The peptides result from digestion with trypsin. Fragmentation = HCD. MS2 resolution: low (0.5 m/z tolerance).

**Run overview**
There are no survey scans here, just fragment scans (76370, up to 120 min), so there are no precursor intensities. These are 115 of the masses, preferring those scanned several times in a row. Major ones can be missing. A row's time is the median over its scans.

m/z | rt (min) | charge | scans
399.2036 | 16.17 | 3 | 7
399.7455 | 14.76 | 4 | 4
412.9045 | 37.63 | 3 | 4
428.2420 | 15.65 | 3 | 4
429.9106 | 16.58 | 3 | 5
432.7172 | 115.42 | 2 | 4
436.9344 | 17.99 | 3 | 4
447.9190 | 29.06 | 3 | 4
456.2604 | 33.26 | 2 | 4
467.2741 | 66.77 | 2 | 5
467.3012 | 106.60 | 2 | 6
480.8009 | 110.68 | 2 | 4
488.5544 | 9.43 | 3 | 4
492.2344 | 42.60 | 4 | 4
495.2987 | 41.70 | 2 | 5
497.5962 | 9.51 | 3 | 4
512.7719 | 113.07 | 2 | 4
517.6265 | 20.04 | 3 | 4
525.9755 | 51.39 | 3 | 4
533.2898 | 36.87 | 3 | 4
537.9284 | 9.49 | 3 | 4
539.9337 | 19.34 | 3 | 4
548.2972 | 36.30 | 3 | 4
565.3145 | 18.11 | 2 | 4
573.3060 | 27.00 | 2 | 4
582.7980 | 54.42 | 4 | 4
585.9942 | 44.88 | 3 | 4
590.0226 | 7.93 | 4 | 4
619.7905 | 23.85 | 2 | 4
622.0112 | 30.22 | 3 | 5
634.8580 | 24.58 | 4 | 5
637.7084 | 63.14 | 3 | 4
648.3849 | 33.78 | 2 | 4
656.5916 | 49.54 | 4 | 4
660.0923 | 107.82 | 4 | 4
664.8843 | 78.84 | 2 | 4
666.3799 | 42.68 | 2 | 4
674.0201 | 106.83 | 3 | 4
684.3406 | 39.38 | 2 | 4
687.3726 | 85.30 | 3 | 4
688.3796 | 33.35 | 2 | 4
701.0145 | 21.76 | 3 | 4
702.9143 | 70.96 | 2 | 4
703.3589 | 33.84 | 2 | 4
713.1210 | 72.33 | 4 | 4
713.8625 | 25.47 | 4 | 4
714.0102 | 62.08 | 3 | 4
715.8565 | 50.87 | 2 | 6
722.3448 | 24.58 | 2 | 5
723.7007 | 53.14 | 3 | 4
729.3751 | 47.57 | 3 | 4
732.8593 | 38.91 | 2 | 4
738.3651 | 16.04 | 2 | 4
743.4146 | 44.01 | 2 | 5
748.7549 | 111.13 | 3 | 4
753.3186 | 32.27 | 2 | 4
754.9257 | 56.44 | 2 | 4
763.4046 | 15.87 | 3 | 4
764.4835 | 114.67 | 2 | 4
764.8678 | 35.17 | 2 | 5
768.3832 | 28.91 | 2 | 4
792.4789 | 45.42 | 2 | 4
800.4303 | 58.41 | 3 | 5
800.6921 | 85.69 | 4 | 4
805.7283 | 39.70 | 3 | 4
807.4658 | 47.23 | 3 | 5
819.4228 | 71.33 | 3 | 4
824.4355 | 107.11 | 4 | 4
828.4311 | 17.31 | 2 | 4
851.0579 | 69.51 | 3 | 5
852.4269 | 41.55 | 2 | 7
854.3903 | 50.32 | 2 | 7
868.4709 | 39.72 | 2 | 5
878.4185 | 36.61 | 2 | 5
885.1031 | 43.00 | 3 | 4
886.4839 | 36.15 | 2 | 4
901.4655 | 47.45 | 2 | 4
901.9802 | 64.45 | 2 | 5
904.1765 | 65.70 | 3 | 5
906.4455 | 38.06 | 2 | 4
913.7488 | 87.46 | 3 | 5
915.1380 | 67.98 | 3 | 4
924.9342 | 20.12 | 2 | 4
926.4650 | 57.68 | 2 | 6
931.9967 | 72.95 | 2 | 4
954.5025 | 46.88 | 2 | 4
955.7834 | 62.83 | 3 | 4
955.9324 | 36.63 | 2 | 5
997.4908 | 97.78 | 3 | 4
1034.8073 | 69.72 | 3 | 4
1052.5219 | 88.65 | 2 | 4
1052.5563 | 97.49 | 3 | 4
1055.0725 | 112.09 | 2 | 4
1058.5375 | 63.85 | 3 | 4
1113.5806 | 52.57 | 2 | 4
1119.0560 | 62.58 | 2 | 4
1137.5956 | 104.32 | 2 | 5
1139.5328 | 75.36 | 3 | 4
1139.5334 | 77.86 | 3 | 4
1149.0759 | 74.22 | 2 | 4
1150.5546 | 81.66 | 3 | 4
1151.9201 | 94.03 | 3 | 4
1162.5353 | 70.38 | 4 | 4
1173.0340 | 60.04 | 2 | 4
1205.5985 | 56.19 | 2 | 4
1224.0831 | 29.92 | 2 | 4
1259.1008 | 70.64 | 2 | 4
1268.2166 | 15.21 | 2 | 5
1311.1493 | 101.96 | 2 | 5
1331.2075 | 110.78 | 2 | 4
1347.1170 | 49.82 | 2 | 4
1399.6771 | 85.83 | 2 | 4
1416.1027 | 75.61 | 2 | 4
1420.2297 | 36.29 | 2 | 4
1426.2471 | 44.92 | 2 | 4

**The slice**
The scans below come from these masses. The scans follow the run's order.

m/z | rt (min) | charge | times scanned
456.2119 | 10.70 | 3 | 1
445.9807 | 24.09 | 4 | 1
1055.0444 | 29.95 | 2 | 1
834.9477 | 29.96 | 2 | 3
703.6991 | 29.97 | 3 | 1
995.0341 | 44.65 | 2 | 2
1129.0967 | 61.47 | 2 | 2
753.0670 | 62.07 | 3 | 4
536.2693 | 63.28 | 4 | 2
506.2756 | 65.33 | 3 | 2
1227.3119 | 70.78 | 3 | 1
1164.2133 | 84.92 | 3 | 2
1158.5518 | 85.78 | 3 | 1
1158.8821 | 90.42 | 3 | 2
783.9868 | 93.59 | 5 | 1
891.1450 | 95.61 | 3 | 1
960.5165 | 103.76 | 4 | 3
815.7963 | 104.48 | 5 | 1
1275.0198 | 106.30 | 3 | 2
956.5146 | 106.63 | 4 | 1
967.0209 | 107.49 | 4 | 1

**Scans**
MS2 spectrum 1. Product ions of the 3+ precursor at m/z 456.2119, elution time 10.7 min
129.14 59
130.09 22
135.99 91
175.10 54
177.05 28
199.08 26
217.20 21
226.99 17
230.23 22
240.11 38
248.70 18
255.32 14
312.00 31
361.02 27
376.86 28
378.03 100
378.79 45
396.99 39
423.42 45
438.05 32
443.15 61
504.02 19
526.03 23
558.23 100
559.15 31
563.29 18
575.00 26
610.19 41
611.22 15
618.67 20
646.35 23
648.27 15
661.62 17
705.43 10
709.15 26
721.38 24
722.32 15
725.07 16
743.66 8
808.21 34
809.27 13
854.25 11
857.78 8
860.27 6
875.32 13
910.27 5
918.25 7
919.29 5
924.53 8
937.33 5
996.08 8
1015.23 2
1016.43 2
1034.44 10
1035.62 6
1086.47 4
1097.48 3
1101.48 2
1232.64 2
Proposed peptide: KGFPESYDMHR
Est. probability: 99%
Peak assignments: 135.99 -> immonium Y, 175.10 -> y1, 312.00 -> y2, 361.02 -> y5++, 443.15 -> y3, 558.23 -> y4, 646.35 -> b6, 721.38 -> y5, 722.32 -> y5 M+1, 808.21 -> y6, 924.53 -> b8, 937.33 -> y7, 1016.43 -> y8-H2O, 1034.44 -> y8, 1035.62 -> y8 M+1

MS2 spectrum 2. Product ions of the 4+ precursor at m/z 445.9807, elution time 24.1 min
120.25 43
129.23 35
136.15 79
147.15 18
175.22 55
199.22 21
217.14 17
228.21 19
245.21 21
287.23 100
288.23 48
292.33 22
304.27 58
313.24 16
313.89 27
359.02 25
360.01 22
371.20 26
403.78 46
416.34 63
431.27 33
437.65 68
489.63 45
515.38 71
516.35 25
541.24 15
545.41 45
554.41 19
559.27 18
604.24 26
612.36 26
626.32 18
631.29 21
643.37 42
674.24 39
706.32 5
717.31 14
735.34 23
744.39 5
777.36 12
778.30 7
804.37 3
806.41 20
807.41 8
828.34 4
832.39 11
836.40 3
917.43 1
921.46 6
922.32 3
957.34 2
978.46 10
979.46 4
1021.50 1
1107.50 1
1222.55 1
Proposed peptide: FRPGTDEGDYQVKLR
Est. probability: 99%
Peak assignments: 120.25 -> immonium F, 136.15 -> immonium Y, 175.22 -> y1, 287.23 -> b2-NH3, 304.27 -> b2, 403.78 -> y6++, 416.34 -> y3, 489.63 -> y8++, 515.38 -> y4, 516.35 -> y4 M+1, 541.24 -> b5-H2O, 545.41 -> y14+++ or y9-H2O++, 554.41 -> y9++, 559.27 -> b5, 626.32 -> y5-NH3, 643.37 -> y5, 674.24 -> b6, 804.37 -> b14++, 806.41 -> y6, 807.41 -> y6 M+1, 921.46 -> y7, 922.32 -> y7 M+1, 957.34 -> b9-H2O, 978.46 -> y8, 979.46 -> y8 M+1, 1107.50 -> y9, 1222.55 -> y10

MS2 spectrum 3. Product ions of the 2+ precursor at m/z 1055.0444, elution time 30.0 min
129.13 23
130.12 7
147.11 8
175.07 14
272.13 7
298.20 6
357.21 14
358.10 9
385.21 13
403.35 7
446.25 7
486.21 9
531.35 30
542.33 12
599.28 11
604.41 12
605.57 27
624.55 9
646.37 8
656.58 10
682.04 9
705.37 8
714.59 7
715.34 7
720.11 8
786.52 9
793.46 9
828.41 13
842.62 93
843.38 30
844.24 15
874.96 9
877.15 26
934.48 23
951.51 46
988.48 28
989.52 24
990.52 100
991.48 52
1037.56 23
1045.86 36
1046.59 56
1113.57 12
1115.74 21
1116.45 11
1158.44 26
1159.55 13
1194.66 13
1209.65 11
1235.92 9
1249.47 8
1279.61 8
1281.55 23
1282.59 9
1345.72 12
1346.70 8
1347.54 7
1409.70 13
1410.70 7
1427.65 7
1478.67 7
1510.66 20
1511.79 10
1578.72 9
Proposed peptide: no peptide assigned

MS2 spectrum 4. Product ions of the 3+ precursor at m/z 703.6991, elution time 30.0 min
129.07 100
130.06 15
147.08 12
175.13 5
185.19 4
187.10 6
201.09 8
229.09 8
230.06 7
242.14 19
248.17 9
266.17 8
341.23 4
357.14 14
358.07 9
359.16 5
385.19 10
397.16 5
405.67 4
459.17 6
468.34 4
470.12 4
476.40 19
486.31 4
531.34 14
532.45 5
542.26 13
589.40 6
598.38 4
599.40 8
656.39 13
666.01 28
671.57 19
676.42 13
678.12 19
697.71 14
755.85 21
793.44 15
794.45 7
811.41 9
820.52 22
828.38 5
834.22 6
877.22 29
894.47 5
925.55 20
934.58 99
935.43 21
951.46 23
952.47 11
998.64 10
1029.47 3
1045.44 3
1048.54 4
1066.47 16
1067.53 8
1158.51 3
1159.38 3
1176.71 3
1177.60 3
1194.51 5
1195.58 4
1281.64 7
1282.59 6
Proposed peptide: no confident match

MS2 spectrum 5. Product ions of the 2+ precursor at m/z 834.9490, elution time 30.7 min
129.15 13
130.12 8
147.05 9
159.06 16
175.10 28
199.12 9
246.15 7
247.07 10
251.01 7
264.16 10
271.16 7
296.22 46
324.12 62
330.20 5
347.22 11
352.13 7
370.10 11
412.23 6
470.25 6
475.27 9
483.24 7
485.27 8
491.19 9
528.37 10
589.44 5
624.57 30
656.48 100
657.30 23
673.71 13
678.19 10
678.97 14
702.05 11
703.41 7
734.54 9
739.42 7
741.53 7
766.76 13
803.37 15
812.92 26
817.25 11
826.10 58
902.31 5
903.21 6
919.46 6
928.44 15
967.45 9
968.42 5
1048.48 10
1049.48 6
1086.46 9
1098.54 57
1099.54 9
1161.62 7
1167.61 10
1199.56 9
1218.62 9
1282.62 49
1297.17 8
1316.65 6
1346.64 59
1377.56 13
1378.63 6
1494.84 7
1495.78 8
Proposed peptide: LAERLGTPELSPTER
Est. probability: 99%
Peak assignments: 175.10 -> y1, 296.22 -> b3-H2O, 470.25 -> b4, 485.27 -> y4-NH3, 589.44 -> y5, 741.53 -> b7, 826.10 -> parent-H2O++, 928.44 -> y8, 967.45 -> b9, 968.42 -> b9 M+1, 1086.46 -> y10, 1167.61 -> b11, 1199.56 -> y11, 1494.84 -> b14

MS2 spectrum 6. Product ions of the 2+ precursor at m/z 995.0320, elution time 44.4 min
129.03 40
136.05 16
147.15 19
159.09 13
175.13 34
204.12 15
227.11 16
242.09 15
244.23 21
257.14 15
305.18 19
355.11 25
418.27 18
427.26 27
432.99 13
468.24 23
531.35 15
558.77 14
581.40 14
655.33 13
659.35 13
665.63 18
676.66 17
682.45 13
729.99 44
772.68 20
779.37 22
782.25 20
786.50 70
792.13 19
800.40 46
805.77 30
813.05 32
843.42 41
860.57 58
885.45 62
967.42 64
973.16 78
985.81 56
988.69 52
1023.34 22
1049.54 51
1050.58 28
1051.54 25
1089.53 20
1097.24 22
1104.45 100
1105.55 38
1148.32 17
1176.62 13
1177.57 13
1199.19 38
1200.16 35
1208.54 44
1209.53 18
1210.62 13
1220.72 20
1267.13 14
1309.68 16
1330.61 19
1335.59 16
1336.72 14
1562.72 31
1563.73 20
Proposed peptide: TGTYRQLFHPEQLITGK
Est. probability: 99%
Peak assignments: 129.03 -> y1-H2O, 136.05 -> immonium Y, 147.15 -> y1, 159.09 -> b2, 204.12 -> y2, 242.09 -> b3-H2O, 305.18 -> y3, 418.27 -> y4, 531.35 -> y5, 659.35 -> y6, 729.99 -> b12++, 786.50 -> b13++, 885.45 -> y8, 967.42 -> b8, 985.81 -> parent-H2O++, 1104.45 -> b9, 1105.55 -> b9 M+1, 1330.61 -> b11

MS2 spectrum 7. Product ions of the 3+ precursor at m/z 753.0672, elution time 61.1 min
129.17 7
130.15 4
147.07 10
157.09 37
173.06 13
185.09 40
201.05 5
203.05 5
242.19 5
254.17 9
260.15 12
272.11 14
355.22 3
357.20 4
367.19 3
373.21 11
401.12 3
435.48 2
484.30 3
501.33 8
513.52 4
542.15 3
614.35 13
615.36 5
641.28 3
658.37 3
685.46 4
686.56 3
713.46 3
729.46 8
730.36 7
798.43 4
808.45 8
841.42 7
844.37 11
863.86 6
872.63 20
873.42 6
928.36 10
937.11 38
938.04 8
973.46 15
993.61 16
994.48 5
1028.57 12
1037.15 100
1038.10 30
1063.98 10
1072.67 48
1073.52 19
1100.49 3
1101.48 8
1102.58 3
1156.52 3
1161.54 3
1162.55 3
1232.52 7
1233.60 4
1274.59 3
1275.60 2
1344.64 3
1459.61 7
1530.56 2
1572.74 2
Proposed peptide: IASLEQRVQMQEDDIQLLK
Est. probability: 99%
Peak assignments: 147.07 -> y1, 157.09 -> a2, 185.09 -> b2, 254.17 -> b3-H2O, 260.15 -> y2, 272.11 -> b3, 355.22 -> y3-H2O, 357.20 -> a4, 367.19 -> b4-H2O, 373.21 -> y3, 484.30 -> y4-NH3, 501.33 -> y4, 513.52 -> b9++, 614.35 -> y5, 615.36 -> y5 M+1, 729.46 -> y6, 798.43 -> b7, 808.45 -> y13++, 844.37 -> y7, 872.63 -> y14++, 928.36 -> y15-NH3++ or y15-H2O++, 937.11 -> y15++, 973.46 -> y8, 993.61 -> y16++, 1037.15 -> y17++, 1063.98 -> y18-NH3++ or y18-H2O++, 1072.67 -> y18++, 1101.48 -> y9, 1102.58 -> y9 M+1, 1156.52 -> b10, 1232.52 -> y10, 1233.60 -> y10 M+1, 1459.61 -> y12

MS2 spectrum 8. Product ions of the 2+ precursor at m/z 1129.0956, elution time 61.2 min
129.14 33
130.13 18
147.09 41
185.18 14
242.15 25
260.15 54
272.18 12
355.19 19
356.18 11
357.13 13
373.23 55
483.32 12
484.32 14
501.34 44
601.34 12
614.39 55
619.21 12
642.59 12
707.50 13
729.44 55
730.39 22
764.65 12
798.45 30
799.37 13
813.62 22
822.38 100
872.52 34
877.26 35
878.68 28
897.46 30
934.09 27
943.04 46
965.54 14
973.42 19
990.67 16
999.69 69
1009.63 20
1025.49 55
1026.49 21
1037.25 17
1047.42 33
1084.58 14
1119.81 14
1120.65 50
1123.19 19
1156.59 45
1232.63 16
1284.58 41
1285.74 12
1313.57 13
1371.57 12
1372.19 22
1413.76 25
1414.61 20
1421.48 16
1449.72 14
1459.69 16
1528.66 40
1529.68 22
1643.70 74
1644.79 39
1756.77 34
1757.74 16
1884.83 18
Same neutral mass as scan 7, at another charge and at about the same time. Shared peaks include scan 7's y4, y5, y6, y8, y10, y12, y14++ and y17++.
Proposed peptide: IASLEQRVQMQEDDIQLLK
Est. probability: 99%
Peak assignments: 129.14 -> y1-H2O, 147.09 -> y1, 185.18 -> b2, 242.15 -> y2-H2O, 260.15 -> y2, 272.18 -> b3, 355.19 -> y3-H2O, 357.13 -> a4, 373.23 -> y3, 483.32 -> y4-H2O, 484.32 -> y4-NH3, 501.34 -> y4, 614.39 -> y5, 707.50 -> b12++, 729.44 -> y6, 730.39 -> y6 M+1, 798.45 -> b7, 799.37 -> b7 M+1, 822.38 -> b14++, 872.52 -> y14++, 897.46 -> b8, 943.04 -> b16++, 973.42 -> y8, 999.69 -> b17++, 1025.49 -> b9, 1026.49 -> b9 M+1, 1037.25 -> y17++, 1084.58 -> y9-NH3, 1119.81 -> parent-H2O++, 1156.59 -> b10, 1232.63 -> y10, 1284.58 -> b11, 1285.74 -> b11 M+1, 1413.76 -> b12, 1414.61 -> b12 M+1, 1459.69 -> y12, 1528.66 -> b13, 1529.68 -> b13 M+1, 1643.70 -> b14, 1644.79 -> b14 M+1, 1756.77 -> b15, 1757.74 -> b15 M+1, 1884.83 -> b16

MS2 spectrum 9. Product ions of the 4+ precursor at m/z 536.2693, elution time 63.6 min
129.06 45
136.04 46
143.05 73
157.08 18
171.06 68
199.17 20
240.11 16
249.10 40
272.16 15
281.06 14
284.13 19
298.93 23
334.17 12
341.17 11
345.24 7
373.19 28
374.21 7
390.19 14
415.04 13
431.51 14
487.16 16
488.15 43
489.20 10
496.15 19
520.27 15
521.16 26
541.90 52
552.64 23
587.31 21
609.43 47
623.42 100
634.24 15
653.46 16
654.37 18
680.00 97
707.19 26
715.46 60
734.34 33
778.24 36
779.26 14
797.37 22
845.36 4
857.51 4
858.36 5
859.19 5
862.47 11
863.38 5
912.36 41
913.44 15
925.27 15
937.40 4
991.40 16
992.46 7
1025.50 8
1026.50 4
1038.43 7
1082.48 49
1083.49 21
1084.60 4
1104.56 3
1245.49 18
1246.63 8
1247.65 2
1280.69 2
Proposed peptide: KSFNDDAM(ox)LIEKFVDTPR
Est. probability: 99%
Peak assignments: 157.08 -> y1-H2O, 272.16 -> y2, 373.19 -> y3, 374.21 -> y3 M+1, 488.15 -> y4, 489.20 -> y4 M+1, 496.15 -> y8++, 552.64 -> y9++ or b14+++, 587.31 -> y5, 609.43 -> y10++, 707.19 -> b6, 734.34 -> y6, 778.24 -> b7, 779.26 -> b7 M+1, 845.36 -> y7-NH3, 862.47 -> y7, 863.38 -> y7 M+1, 925.27 -> b8, 991.40 -> y8, 992.46 -> y8 M+1, 1038.43 -> b9, 1104.56 -> y9, 1280.69 -> b11

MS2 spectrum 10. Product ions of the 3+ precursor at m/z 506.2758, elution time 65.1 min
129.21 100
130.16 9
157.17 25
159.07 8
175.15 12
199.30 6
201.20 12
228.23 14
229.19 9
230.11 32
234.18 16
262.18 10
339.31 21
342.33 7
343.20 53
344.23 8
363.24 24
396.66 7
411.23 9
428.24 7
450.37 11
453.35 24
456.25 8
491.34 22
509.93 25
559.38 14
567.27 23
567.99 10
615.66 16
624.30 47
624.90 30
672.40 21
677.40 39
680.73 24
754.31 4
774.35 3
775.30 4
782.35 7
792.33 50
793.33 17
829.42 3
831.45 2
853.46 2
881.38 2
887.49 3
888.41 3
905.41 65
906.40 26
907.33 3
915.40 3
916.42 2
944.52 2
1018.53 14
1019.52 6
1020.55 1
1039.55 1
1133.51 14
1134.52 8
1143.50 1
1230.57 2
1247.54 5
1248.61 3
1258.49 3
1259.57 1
Proposed peptide: GVINDILDWKTSR
Est. probability: 99%
Peak assignments: 129.21 -> a2, 157.17 -> b2, 159.07 -> immonium W, 175.15 -> y1, 262.18 -> y2, 339.31 -> y5++, 363.24 -> y3, 396.66 -> y6++, 453.35 -> y7++, 491.34 -> y4, 509.93 -> y8++, 567.27 -> y9++, 624.30 -> y10++, 677.40 -> y5, 680.73 -> y11++, 774.35 -> y6-H2O, 775.30 -> y6-NH3, 792.33 -> y6, 793.33 -> y6 M+1, 887.49 -> y7-H2O, 888.41 -> y7-NH3, 905.41 -> y7, 906.40 -> y7 M+1, 1018.53 -> y8, 1019.52 -> y8 M+1, 1133.51 -> y9, 1134.52 -> y9 M+1, 1247.54 -> y10, 1248.61 -> y10 M+1

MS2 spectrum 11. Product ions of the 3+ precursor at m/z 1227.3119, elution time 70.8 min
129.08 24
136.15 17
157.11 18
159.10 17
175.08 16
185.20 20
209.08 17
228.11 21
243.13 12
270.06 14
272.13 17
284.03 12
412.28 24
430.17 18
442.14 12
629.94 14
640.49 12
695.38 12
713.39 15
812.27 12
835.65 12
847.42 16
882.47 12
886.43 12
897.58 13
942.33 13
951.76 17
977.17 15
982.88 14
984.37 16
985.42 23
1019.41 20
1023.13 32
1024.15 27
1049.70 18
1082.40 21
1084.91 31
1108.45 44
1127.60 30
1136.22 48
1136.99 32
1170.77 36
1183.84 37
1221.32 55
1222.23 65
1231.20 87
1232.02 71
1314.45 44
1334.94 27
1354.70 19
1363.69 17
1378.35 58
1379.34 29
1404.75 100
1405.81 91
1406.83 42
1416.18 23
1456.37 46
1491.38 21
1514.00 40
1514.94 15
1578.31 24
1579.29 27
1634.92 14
Proposed peptide: AIVQLEDGVQISSGDTLARIPQ(deam)ESGGTKDITGGLPR
Est. probability: 85%
Could also be: other (15%)
Peak assignments: 157.11 -> a2 or y1-H2O, 175.08 -> y1, 185.20 -> b2, 272.13 -> y2, 284.03 -> b3, 412.28 -> b4, 442.14 -> y4, 629.94 -> y13++, 695.38 -> y7-H2O, 713.39 -> y7, 897.58 -> a9, 942.33 -> y18++, 951.76 -> b28+++, 1082.40 -> b21++, 1084.91 -> y21++, 1170.77 -> y23++, 1221.32 -> parent-H2O+++, 1314.45 -> y26++, 1378.35 -> y27++, 1456.37 -> y29++, 1514.00 -> y30++, 1578.31 -> y31++, 1634.92 -> y32++

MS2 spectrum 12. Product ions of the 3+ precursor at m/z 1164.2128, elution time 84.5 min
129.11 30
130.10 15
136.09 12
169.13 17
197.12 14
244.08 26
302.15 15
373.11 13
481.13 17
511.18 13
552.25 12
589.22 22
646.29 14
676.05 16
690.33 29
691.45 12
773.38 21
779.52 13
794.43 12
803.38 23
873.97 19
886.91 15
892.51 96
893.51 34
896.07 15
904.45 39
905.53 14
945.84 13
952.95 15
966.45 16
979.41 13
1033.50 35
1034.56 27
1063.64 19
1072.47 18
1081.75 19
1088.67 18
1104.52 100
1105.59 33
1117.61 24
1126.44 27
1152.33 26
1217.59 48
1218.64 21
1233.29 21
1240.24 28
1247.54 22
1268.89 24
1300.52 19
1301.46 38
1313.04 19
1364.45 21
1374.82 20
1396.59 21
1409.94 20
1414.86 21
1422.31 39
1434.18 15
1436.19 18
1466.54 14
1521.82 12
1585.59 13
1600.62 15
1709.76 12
Proposed peptide: GGGDETFVQGRYEGFGPN(deam)GSM(ox)IIAETLTSNVNR
Est. probability: 85%
Could also be: other (15%)
Peak assignments: 136.09 -> immonium Y, 589.22 -> y5, 646.29 -> b7-H2O, 690.33 -> y6, 691.45 -> y6 M+1, 803.38 -> y7, 904.45 -> y8, 905.53 -> y8 M+1, 945.84 -> y18++, 1033.50 -> y9, 1034.56 -> y9 M+1, 1104.52 -> y10 or b11, 1126.44 -> y31+++, 1217.59 -> y11, 1218.64 -> y11 M+1, 1300.52 -> y24++, 1364.45 -> y25++, 1396.59 -> b13, 1600.62 -> b15

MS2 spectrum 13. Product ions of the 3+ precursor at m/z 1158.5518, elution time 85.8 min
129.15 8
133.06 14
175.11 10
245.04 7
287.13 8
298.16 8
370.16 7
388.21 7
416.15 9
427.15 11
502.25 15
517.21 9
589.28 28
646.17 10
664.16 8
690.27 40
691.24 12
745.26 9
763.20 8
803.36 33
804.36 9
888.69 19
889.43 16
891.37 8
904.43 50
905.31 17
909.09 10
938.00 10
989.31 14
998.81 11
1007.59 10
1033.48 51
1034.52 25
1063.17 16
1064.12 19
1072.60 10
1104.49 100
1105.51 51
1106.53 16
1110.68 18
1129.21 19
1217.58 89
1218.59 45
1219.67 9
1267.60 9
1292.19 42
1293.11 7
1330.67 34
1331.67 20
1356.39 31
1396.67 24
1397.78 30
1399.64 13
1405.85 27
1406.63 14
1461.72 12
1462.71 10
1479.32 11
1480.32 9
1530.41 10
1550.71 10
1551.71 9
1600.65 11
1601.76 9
Compared with scan 12, this peptide measures about 16.98 Da lighter. The peaks in common include scan 12's b15, y5, y6, y7, y8, y9 and y11. Moved by the same mass, divided by the ion's charge: that scan's y24++ to 1292.19, y25++ to 1356.39.
Proposed peptide: GGGDETFVQGRYEGFGPNGSMIIAETLTSNVNR
Est. probability: 99%
Peak assignments: 175.11 -> y1, 287.13 -> b4, 370.16 -> y3-H2O, 388.21 -> y3, 416.15 -> b5, 502.25 -> y4, 517.21 -> b6 or y9++, 589.28 -> y5, 646.17 -> b7-H2O, 664.16 -> b7, 690.27 -> y6, 691.24 -> y6 M+1, 745.26 -> b8-H2O, 763.20 -> b8, 803.36 -> y7, 804.36 -> y7 M+1, 891.37 -> b9, 904.43 -> y8, 905.31 -> y8 M+1, 909.09 -> y17++, 1033.48 -> y9, 1034.52 -> y9 M+1, 1072.60 -> b21++, 1104.49 -> y10 or b11, 1129.21 -> b22++, 1217.58 -> y11, 1218.59 -> y11 M+1, 1267.60 -> b12, 1292.19 -> y24++, 1330.67 -> y12, 1331.67 -> y12 M+1, 1356.39 -> y25++, 1396.67 -> b13 or y26-H2O++, 1405.85 -> y26++, 1461.72 -> y13, 1462.71 -> y13 M+1, 1479.32 -> y27++, 1600.65 -> b15, 1601.76 -> b15 M+1

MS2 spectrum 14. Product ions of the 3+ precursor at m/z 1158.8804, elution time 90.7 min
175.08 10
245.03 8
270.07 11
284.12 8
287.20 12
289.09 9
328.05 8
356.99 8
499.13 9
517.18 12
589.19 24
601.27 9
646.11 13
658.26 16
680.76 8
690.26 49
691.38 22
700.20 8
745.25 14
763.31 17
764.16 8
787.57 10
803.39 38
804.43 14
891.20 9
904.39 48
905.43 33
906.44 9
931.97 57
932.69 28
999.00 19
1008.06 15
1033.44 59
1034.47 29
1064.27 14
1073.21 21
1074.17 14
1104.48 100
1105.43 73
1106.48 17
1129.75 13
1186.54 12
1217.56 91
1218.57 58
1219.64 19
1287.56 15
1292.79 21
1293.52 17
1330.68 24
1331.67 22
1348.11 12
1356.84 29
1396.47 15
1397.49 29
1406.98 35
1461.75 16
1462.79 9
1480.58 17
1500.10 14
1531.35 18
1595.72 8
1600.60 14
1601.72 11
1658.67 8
Proposed peptide: GGGDETFVQGRYEGFGPN(deam)GSMIIAETLTSNVNR
Est. probability: 40%
Could also be: GGGDETFVQGR(cit)YEGFGPNGSMIIAETLTSNVNR (20%); GGGDETFVQ(deam)GRYEGFGPNGSMIIAETLTSNVNR (10%); other (30%)
The fragments leave the site open.
Peak assignments under the best match: 175.08 -> y1, 289.09 -> y2, 499.13 -> b6-H2O, 517.18 -> b6 or y9++, 589.19 -> y5, 646.11 -> b7-H2O, 690.26 -> y6, 691.38 -> y6 M+1, 745.25 -> b8-H2O, 763.31 -> b8, 764.16 -> b8 M+1, 803.39 -> y7, 804.43 -> y7 M+1, 891.20 -> b9, 904.39 -> y8, 905.43 -> y8 M+1, 1033.44 -> y9, 1034.47 -> y9 M+1, 1073.21 -> b21++, 1129.75 -> b22++, 1217.56 -> y11, 1218.57 -> y11 M+1, 1292.79 -> y24++, 1330.68 -> y12, 1331.67 -> y12 M+1, 1348.11 -> y25-NH3++ or y25-H2O++, 1356.84 -> y25++, 1396.47 -> b13, 1461.75 -> y13, 1462.79 -> y13 M+1, 1600.60 -> b15, 1601.72 -> b15 M+1

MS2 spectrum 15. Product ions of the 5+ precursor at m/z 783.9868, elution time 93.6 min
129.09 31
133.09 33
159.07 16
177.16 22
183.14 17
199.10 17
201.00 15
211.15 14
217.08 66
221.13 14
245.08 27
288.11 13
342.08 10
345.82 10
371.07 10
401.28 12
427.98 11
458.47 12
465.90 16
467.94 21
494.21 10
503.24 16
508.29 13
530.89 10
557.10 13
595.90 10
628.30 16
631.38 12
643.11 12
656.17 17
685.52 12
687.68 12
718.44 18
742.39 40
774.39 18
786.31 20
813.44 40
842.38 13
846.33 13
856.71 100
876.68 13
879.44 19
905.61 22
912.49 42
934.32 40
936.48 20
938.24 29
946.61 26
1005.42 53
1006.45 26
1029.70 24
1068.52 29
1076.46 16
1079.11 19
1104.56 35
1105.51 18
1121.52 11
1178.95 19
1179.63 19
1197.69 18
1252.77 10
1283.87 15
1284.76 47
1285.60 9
Proposed peptide: VREFSVTDAVPFPISLVWNHDSEETEGVHEVFSR as its M+1 isotope
Est. probability: 90%
Peak assignments: 129.09 -> b2++, 159.07 -> immonium W, 245.08 -> y2-NH3, 465.90 -> y8++, 467.94 -> b8++, 503.24 -> b9++, 508.29 -> y4, 718.44 -> b6, 774.39 -> y6, 856.71 -> y22+++, 879.44 -> y15++, 905.61 -> y23+++, 934.32 -> b8, 936.48 -> y16++, 1005.42 -> b9, 1006.45 -> b9 M+1, 1029.70 -> y17++, 1079.11 -> y18++, 1104.56 -> b10, 1105.51 -> b10 M+1, 1178.95 -> y20++

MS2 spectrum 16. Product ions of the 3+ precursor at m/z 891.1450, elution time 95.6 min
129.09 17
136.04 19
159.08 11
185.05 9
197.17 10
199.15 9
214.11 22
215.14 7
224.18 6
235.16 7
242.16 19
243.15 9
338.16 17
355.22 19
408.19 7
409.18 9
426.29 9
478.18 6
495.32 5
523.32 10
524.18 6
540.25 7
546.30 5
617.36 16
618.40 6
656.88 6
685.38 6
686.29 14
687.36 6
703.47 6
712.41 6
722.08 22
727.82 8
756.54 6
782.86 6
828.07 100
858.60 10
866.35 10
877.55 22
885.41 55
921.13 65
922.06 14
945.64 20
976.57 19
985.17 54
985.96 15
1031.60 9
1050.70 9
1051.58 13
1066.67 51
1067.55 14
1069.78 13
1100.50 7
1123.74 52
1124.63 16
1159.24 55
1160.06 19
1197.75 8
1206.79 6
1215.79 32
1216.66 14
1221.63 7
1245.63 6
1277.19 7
Proposed peptide: QLLANYQSVPN(deam)NLISAIVDANRTR
Est. probability: 55%
Could also be: QLLANYQSVPNNLISAIVDAN(deam)RTR (20%); QLLANYQSVPNN(deam)LISAIVDANRTR (10%)
The fragments leave the site open.
Peak assignments under the best match: 136.04 -> immonium Y, 214.11 -> a2, 224.18 -> b2-H2O, 242.16 -> b2, 338.16 -> b3-NH3, 355.22 -> b3, 408.19 -> b4-H2O, 409.18 -> b4-NH3, 426.29 -> b4, 523.32 -> b5-NH3, 540.25 -> b5, 546.30 -> y4, 617.36 -> y5, 618.40 -> y5 M+1, 685.38 -> b6-H2O, 686.29 -> b6-NH3, 687.36 -> b6-NH3 M+1, 703.47 -> b6, 722.08 -> y13++, 828.07 -> y15++, 877.55 -> y16++, 885.41 -> parent-H2O+++, 921.13 -> y17++ or b17++, 985.17 -> y18++, 1066.67 -> y19++, 1123.74 -> y20++, 1159.24 -> y21++, 1197.75 -> y11-H2O, 1206.79 -> y22-H2O++, 1215.79 -> y11 or y22++

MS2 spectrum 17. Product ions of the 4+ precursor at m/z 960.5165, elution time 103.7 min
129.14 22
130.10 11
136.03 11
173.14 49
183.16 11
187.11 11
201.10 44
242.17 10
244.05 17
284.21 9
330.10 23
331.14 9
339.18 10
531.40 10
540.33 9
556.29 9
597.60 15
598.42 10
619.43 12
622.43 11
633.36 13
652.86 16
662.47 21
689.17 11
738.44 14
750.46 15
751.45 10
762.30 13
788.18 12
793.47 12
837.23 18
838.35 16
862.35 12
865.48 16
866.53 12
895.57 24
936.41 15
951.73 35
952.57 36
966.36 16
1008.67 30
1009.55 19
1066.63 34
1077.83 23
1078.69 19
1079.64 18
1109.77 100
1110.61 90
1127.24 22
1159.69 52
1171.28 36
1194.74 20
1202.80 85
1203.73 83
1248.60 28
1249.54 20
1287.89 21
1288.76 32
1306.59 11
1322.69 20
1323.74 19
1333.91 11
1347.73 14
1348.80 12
Proposed peptide: SIEPLKVALQDAGLSVSDIDDVILVGGQTRMPM(ox)VQK
Est. probability: 65%
Could also be: SIEPLKVALQDAGLSVSDIDDVILVGGQTRM(ox)PMVQK (25%)
The fragments leave the site open.
Peak assignments under the best match: 173.14 -> a2, 183.16 -> b2-H2O, 201.10 -> b2, 330.10 -> b3, 540.33 -> b5, 633.36 -> b12++, 750.46 -> b7-NH3, 837.23 -> y15++, 951.73 -> b9 or y17++, 1008.67 -> y18++, 1109.77 -> y20++, 1194.74 -> b11, 1202.80 -> y22++, 1248.60 -> y11, 1249.54 -> y11 M+1, 1322.69 -> b13, 1323.74 -> b13 M+1, 1347.73 -> y12, 1348.80 -> y12 M+1

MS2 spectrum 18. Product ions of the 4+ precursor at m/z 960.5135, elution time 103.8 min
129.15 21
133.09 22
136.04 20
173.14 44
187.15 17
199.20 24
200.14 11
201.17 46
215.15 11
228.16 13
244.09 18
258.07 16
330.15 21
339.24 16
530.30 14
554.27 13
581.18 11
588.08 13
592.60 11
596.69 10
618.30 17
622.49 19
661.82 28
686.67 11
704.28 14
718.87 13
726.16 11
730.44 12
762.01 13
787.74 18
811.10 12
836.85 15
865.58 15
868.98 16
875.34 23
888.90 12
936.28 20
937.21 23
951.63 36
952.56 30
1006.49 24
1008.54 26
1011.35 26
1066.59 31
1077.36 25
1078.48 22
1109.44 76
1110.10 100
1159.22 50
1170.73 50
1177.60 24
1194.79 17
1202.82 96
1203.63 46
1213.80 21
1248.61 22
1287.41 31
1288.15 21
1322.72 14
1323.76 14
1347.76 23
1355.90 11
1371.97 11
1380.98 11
Proposed peptide: SIEPLKVALQDAGLSVSDIDDVILVGGQTRMPM(ox)VQK
Est. probability: 90%
Could also be: SIEPLKVALQDAGLSVSDIDDVILVGGQTRM(ox)PMVQK (5%)
The fragments leave the site open.
Peak assignments under the best match: 129.15 -> y1-H2O, 173.14 -> a2, 201.17 -> b2, 330.15 -> b3, 618.30 -> y5, 661.82 -> b13++, 762.01 -> b15++, 951.63 -> b9, 1006.49 -> y8, 1008.54 -> y18++, 1109.44 -> y20++, 1159.22 -> y21++, 1170.73 -> y33+++, 1194.79 -> b11, 1202.82 -> y22++, 1213.80 -> y34+++, 1248.61 -> y11, 1287.41 -> b25-H2O++ or y24++, 1322.72 -> b13, 1347.76 -> y12, 1380.98 -> y26++

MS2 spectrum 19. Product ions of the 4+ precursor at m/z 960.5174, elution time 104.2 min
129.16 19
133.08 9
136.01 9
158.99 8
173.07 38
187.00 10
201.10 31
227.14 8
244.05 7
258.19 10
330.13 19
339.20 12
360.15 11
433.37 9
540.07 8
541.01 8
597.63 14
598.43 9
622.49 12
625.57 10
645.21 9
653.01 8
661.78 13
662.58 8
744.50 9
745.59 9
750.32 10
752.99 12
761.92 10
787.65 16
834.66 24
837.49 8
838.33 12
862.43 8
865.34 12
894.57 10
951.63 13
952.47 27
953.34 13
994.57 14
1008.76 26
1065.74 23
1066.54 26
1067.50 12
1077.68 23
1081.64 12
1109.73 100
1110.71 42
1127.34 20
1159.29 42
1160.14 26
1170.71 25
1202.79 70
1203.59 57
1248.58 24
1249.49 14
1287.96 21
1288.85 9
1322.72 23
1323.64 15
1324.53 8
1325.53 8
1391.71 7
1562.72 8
The same precursor as scan 18 and at about the same time. The peaks in common include that scan's b13++, b15++, y11, y18++, y20++, y21++, y22++ and y33+++.
Proposed peptide: SIEPLKVALQDAGLSVSDIDDVILVGGQTRMPM(ox)VQK
Est. probability: 55%
Could also be: SIEPLKVALQDAGLSVSDIDDVILVGGQTRM(ox)PMVQK (35%)
The fragments leave the site open.
Peak assignments under the best match: 173.07 -> a2, 201.10 -> b2, 258.19 -> y2-NH3, 330.13 -> b3, 661.78 -> b13++, 750.32 -> b7-NH3, 761.92 -> b15++, 787.65 -> y14++, 838.33 -> b8, 894.57 -> y16++, 951.63 -> b9, 1008.76 -> y18++, 1066.54 -> y19++, 1109.73 -> y20++, 1159.29 -> y21++, 1170.71 -> y33+++, 1202.79 -> y22++, 1248.58 -> y11, 1249.49 -> y11 M+1, 1287.96 -> y24++ or b25-NH3++, 1322.72 -> b13, 1323.64 -> b13 M+1

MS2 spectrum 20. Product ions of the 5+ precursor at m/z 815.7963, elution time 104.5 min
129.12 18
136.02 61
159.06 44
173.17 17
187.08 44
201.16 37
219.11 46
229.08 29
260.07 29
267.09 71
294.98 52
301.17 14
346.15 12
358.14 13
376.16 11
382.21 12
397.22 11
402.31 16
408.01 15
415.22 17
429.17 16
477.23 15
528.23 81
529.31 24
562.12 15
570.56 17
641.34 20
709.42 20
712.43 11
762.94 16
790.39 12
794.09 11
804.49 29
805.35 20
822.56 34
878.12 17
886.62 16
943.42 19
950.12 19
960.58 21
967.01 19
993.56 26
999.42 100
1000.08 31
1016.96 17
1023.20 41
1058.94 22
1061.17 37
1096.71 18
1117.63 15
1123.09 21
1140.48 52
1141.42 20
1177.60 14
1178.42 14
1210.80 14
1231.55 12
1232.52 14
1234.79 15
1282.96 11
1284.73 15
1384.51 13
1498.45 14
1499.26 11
Proposed peptide: YMLSLTWNAPMEAFTEKDQFFHGVGVDGVYLPFHK
Est. probability: 90%
Peak assignments: 129.12 -> y1-H2O, 136.02 -> immonium Y, 159.06 -> immonium W, 267.09 -> a2, 294.98 -> b2, 408.01 -> b3, 477.23 -> b4-H2O, 528.23 -> y4, 529.31 -> y4 M+1, 641.34 -> y5, 709.42 -> b6, 762.94 -> y14++, 804.49 -> y6, 805.35 -> y6 M+1, 960.58 -> y8, 967.01 -> y25+++, 999.42 -> y26+++, 1061.17 -> y28+++, 1123.09 -> y29+++, 1177.60 -> b10, 1210.80 -> y21++, 1231.55 -> y11, 1384.51 -> y24++, 1498.45 -> y26++

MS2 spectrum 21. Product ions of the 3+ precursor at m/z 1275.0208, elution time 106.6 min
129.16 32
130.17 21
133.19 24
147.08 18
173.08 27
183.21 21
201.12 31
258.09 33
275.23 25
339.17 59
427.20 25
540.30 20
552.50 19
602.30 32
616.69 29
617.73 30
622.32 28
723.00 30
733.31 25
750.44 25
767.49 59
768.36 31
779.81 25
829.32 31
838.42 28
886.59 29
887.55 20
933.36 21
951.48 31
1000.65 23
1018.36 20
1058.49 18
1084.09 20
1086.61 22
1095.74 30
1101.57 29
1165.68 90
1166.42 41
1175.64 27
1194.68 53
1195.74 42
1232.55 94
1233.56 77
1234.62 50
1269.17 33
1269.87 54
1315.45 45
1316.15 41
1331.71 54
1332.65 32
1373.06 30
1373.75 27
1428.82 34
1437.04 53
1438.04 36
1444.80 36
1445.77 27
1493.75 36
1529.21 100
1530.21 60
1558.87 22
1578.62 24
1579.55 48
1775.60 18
Compared with scan 18, this peptide measures about 15.98 Da lighter. Recurring here: scan 18's b2 and b9. Shifted by that mass, divided by the ion's charge: scan 18's y5 to 602.30, y11 to 1232.55, y12 to 1331.71, y18++ to 1000.65, y26++ to 1373.06.
Proposed peptide: SIEPLKVALQDAGLSVSDIDDVILVGGQTRMPMVQK
Est. probability: 99%
Peak assignments: 129.16 -> y1-H2O, 147.08 -> y1, 173.08 -> a2, 183.21 -> b2-H2O, 201.12 -> b2, 275.23 -> y2, 427.20 -> b4, 540.30 -> b5, 602.30 -> y5, 616.69 -> y11++, 723.00 -> y13++, 733.31 -> y6, 750.44 -> b7-NH3, 767.49 -> b7, 768.36 -> b7 M+1, 838.42 -> b8, 886.59 -> y16++, 951.48 -> b9, 1000.65 -> y18++, 1058.49 -> y19++, 1084.09 -> b21++, 1101.57 -> y20++ or y9-NH3, 1165.68 -> y33+++, 1175.64 -> y10, 1194.68 -> b11 or y22++, 1232.55 -> y11, 1233.56 -> y11 M+1, 1269.17 -> parent-H2O+++, 1315.45 -> y25++, 1331.71 -> y12, 1332.65 -> y12 M+1, 1373.06 -> y26++, 1437.04 -> y27++, 1444.80 -> y13, 1445.77 -> y13 M+1, 1493.75 -> y28++, 1529.21 -> y29++, 1578.62 -> y30++

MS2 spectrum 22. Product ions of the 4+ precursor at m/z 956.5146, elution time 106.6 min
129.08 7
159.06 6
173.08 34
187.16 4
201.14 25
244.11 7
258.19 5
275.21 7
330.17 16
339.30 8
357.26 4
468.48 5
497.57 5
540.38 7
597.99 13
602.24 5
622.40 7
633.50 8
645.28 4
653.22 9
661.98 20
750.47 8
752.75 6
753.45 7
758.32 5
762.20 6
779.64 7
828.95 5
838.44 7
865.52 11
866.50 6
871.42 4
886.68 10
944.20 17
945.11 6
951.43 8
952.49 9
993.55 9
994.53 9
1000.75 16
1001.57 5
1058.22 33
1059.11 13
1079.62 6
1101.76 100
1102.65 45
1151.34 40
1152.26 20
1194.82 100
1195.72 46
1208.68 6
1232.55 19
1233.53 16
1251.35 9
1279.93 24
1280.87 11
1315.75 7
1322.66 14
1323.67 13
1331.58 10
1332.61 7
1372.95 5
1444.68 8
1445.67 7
The same neutral mass as scan 21, at another charge and at about the same time. The peaks in common include that scan's y5, y11, y12, y13, y16++, y18++, y19++ and y26++.
Proposed peptide: SIEPLKVALQDAGLSVSDIDDVILVGGQTRMPMVQK
Est. probability: 99%
Peak assignments: 129.08 -> y1-H2O, 173.08 -> a2, 201.14 -> b2, 258.19 -> y2-NH3, 275.21 -> y2, 330.17 -> b3, 357.26 -> y3-NH3, 597.99 -> b11++, 602.24 -> y5, 633.50 -> b12++, 661.98 -> b13++, 750.47 -> b7-NH3, 779.64 -> y14++, 828.95 -> y15++, 838.44 -> b8, 886.68 -> y16++, 944.20 -> y17++, 951.43 -> b9, 1000.75 -> y18++, 1058.22 -> y19++, 1079.62 -> b10, 1101.76 -> y20++, 1151.34 -> y21++, 1194.82 -> y22++, 1232.55 -> y11, 1233.53 -> y11 M+1, 1251.35 -> y23++, 1279.93 -> y24++, 1322.66 -> b13, 1323.67 -> b13 M+1, 1331.58 -> y12, 1332.61 -> y12 M+1, 1372.95 -> y26++, 1444.68 -> y13, 1445.67 -> y13 M+1

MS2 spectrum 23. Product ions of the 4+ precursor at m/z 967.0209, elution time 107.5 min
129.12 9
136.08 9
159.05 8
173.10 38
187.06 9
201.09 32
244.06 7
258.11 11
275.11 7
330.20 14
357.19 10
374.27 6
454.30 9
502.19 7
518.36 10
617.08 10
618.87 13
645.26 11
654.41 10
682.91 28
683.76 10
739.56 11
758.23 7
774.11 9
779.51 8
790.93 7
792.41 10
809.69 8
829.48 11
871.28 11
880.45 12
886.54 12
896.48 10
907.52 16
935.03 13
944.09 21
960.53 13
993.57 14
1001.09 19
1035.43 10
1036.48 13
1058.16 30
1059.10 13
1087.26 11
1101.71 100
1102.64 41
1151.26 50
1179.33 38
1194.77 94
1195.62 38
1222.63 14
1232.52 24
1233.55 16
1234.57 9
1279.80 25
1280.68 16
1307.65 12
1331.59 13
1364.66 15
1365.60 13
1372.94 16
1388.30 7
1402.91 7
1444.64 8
Proposed peptide: SIEPLK(ac)VALQDAGLSVSDIDDVILVGGQTRMPMVQK
Est. probability: 45%
Could also be: other (55%)
Peak assignments: 129.12 -> y1-H2O, 173.10 -> a2, 201.09 -> b2, 258.11 -> y2-NH3, 275.11 -> y2, 330.20 -> b3, 357.19 -> y3-NH3, 374.27 -> y3, 617.08 -> y11++, 618.87 -> b11++, 654.41 -> b12++, 682.91 -> b13++, 739.56 -> b14++, 779.51 -> y14++, 790.93 -> y22-H2O+++, 792.41 -> b7-NH3, 809.69 -> b7, 880.45 -> b8, 886.54 -> y16++, 944.09 -> y17++, 993.57 -> b9, 1058.16 -> y19++, 1101.71 -> y20++, 1151.26 -> y21++, 1179.33 -> y33+++, 1194.77 -> y22++, 1222.63 -> y34+++, 1232.52 -> y11, 1233.55 -> y11 M+1, 1279.80 -> y24++, 1307.65 -> b12, 1331.59 -> y12, 1364.66 -> b13, 1365.60 -> b13 M+1, 1372.94 -> y26++, 1444.64 -> y13

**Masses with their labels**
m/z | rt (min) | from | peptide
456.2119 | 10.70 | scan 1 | KGFPESYDMHR
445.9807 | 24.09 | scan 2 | FRPGTDEGDYQVKLR
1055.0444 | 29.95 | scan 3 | unassigned
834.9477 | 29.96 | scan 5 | LAERLGTPELSPTER
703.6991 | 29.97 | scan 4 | unassigned
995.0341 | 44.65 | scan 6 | TGTYRQLFHPEQLITGK
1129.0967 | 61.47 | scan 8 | IASLEQRVQMQEDDIQLLK
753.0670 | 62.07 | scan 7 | IASLEQRVQMQEDDIQLLK
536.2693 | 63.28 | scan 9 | KSFNDDAM(ox)LIEKFVDTPR
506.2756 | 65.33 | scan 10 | GVINDILDWKTSR
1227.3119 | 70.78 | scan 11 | AIVQLEDGVQISSGDTLARIPQ(deam)ESGGTKDITGGLPR
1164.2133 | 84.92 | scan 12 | GGGDETFVQGRYEGFGPN(deam)GSM(ox)IIAETLTSNVNR
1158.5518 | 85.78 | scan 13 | GGGDETFVQGRYEGFGPNGSMIIAETLTSNVNR
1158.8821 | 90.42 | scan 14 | GGGDETFVQGRYEGFGPN(deam)GSMIIAETLTSNVNR (only a guess)
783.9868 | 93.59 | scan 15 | VREFSVTDAVPFPISLVWNHDSEETEGVHEVFSR as its M+1 isotope
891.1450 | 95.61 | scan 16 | QLLANYQSVPN(deam)NLISAIVDANRTR (site uncertain)
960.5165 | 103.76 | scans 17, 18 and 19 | SIEPLKVALQDAGLSVSDIDDVILVGGQTRMPM(ox)VQK (site uncertain)
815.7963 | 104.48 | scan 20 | YMLSLTWNAPMEAFTEKDQFFHGVGVDGVYLPFHK
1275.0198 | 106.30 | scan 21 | SIEPLKVALQDAGLSVSDIDDVILVGGQTRMPMVQK
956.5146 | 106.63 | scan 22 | SIEPLKVALQDAGLSVSDIDDVILVGGQTRMPMVQK
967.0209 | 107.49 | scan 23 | SIEPLK(ac)VALQDAGLSVSDIDDVILVGGQTRMPMVQK (only a guess)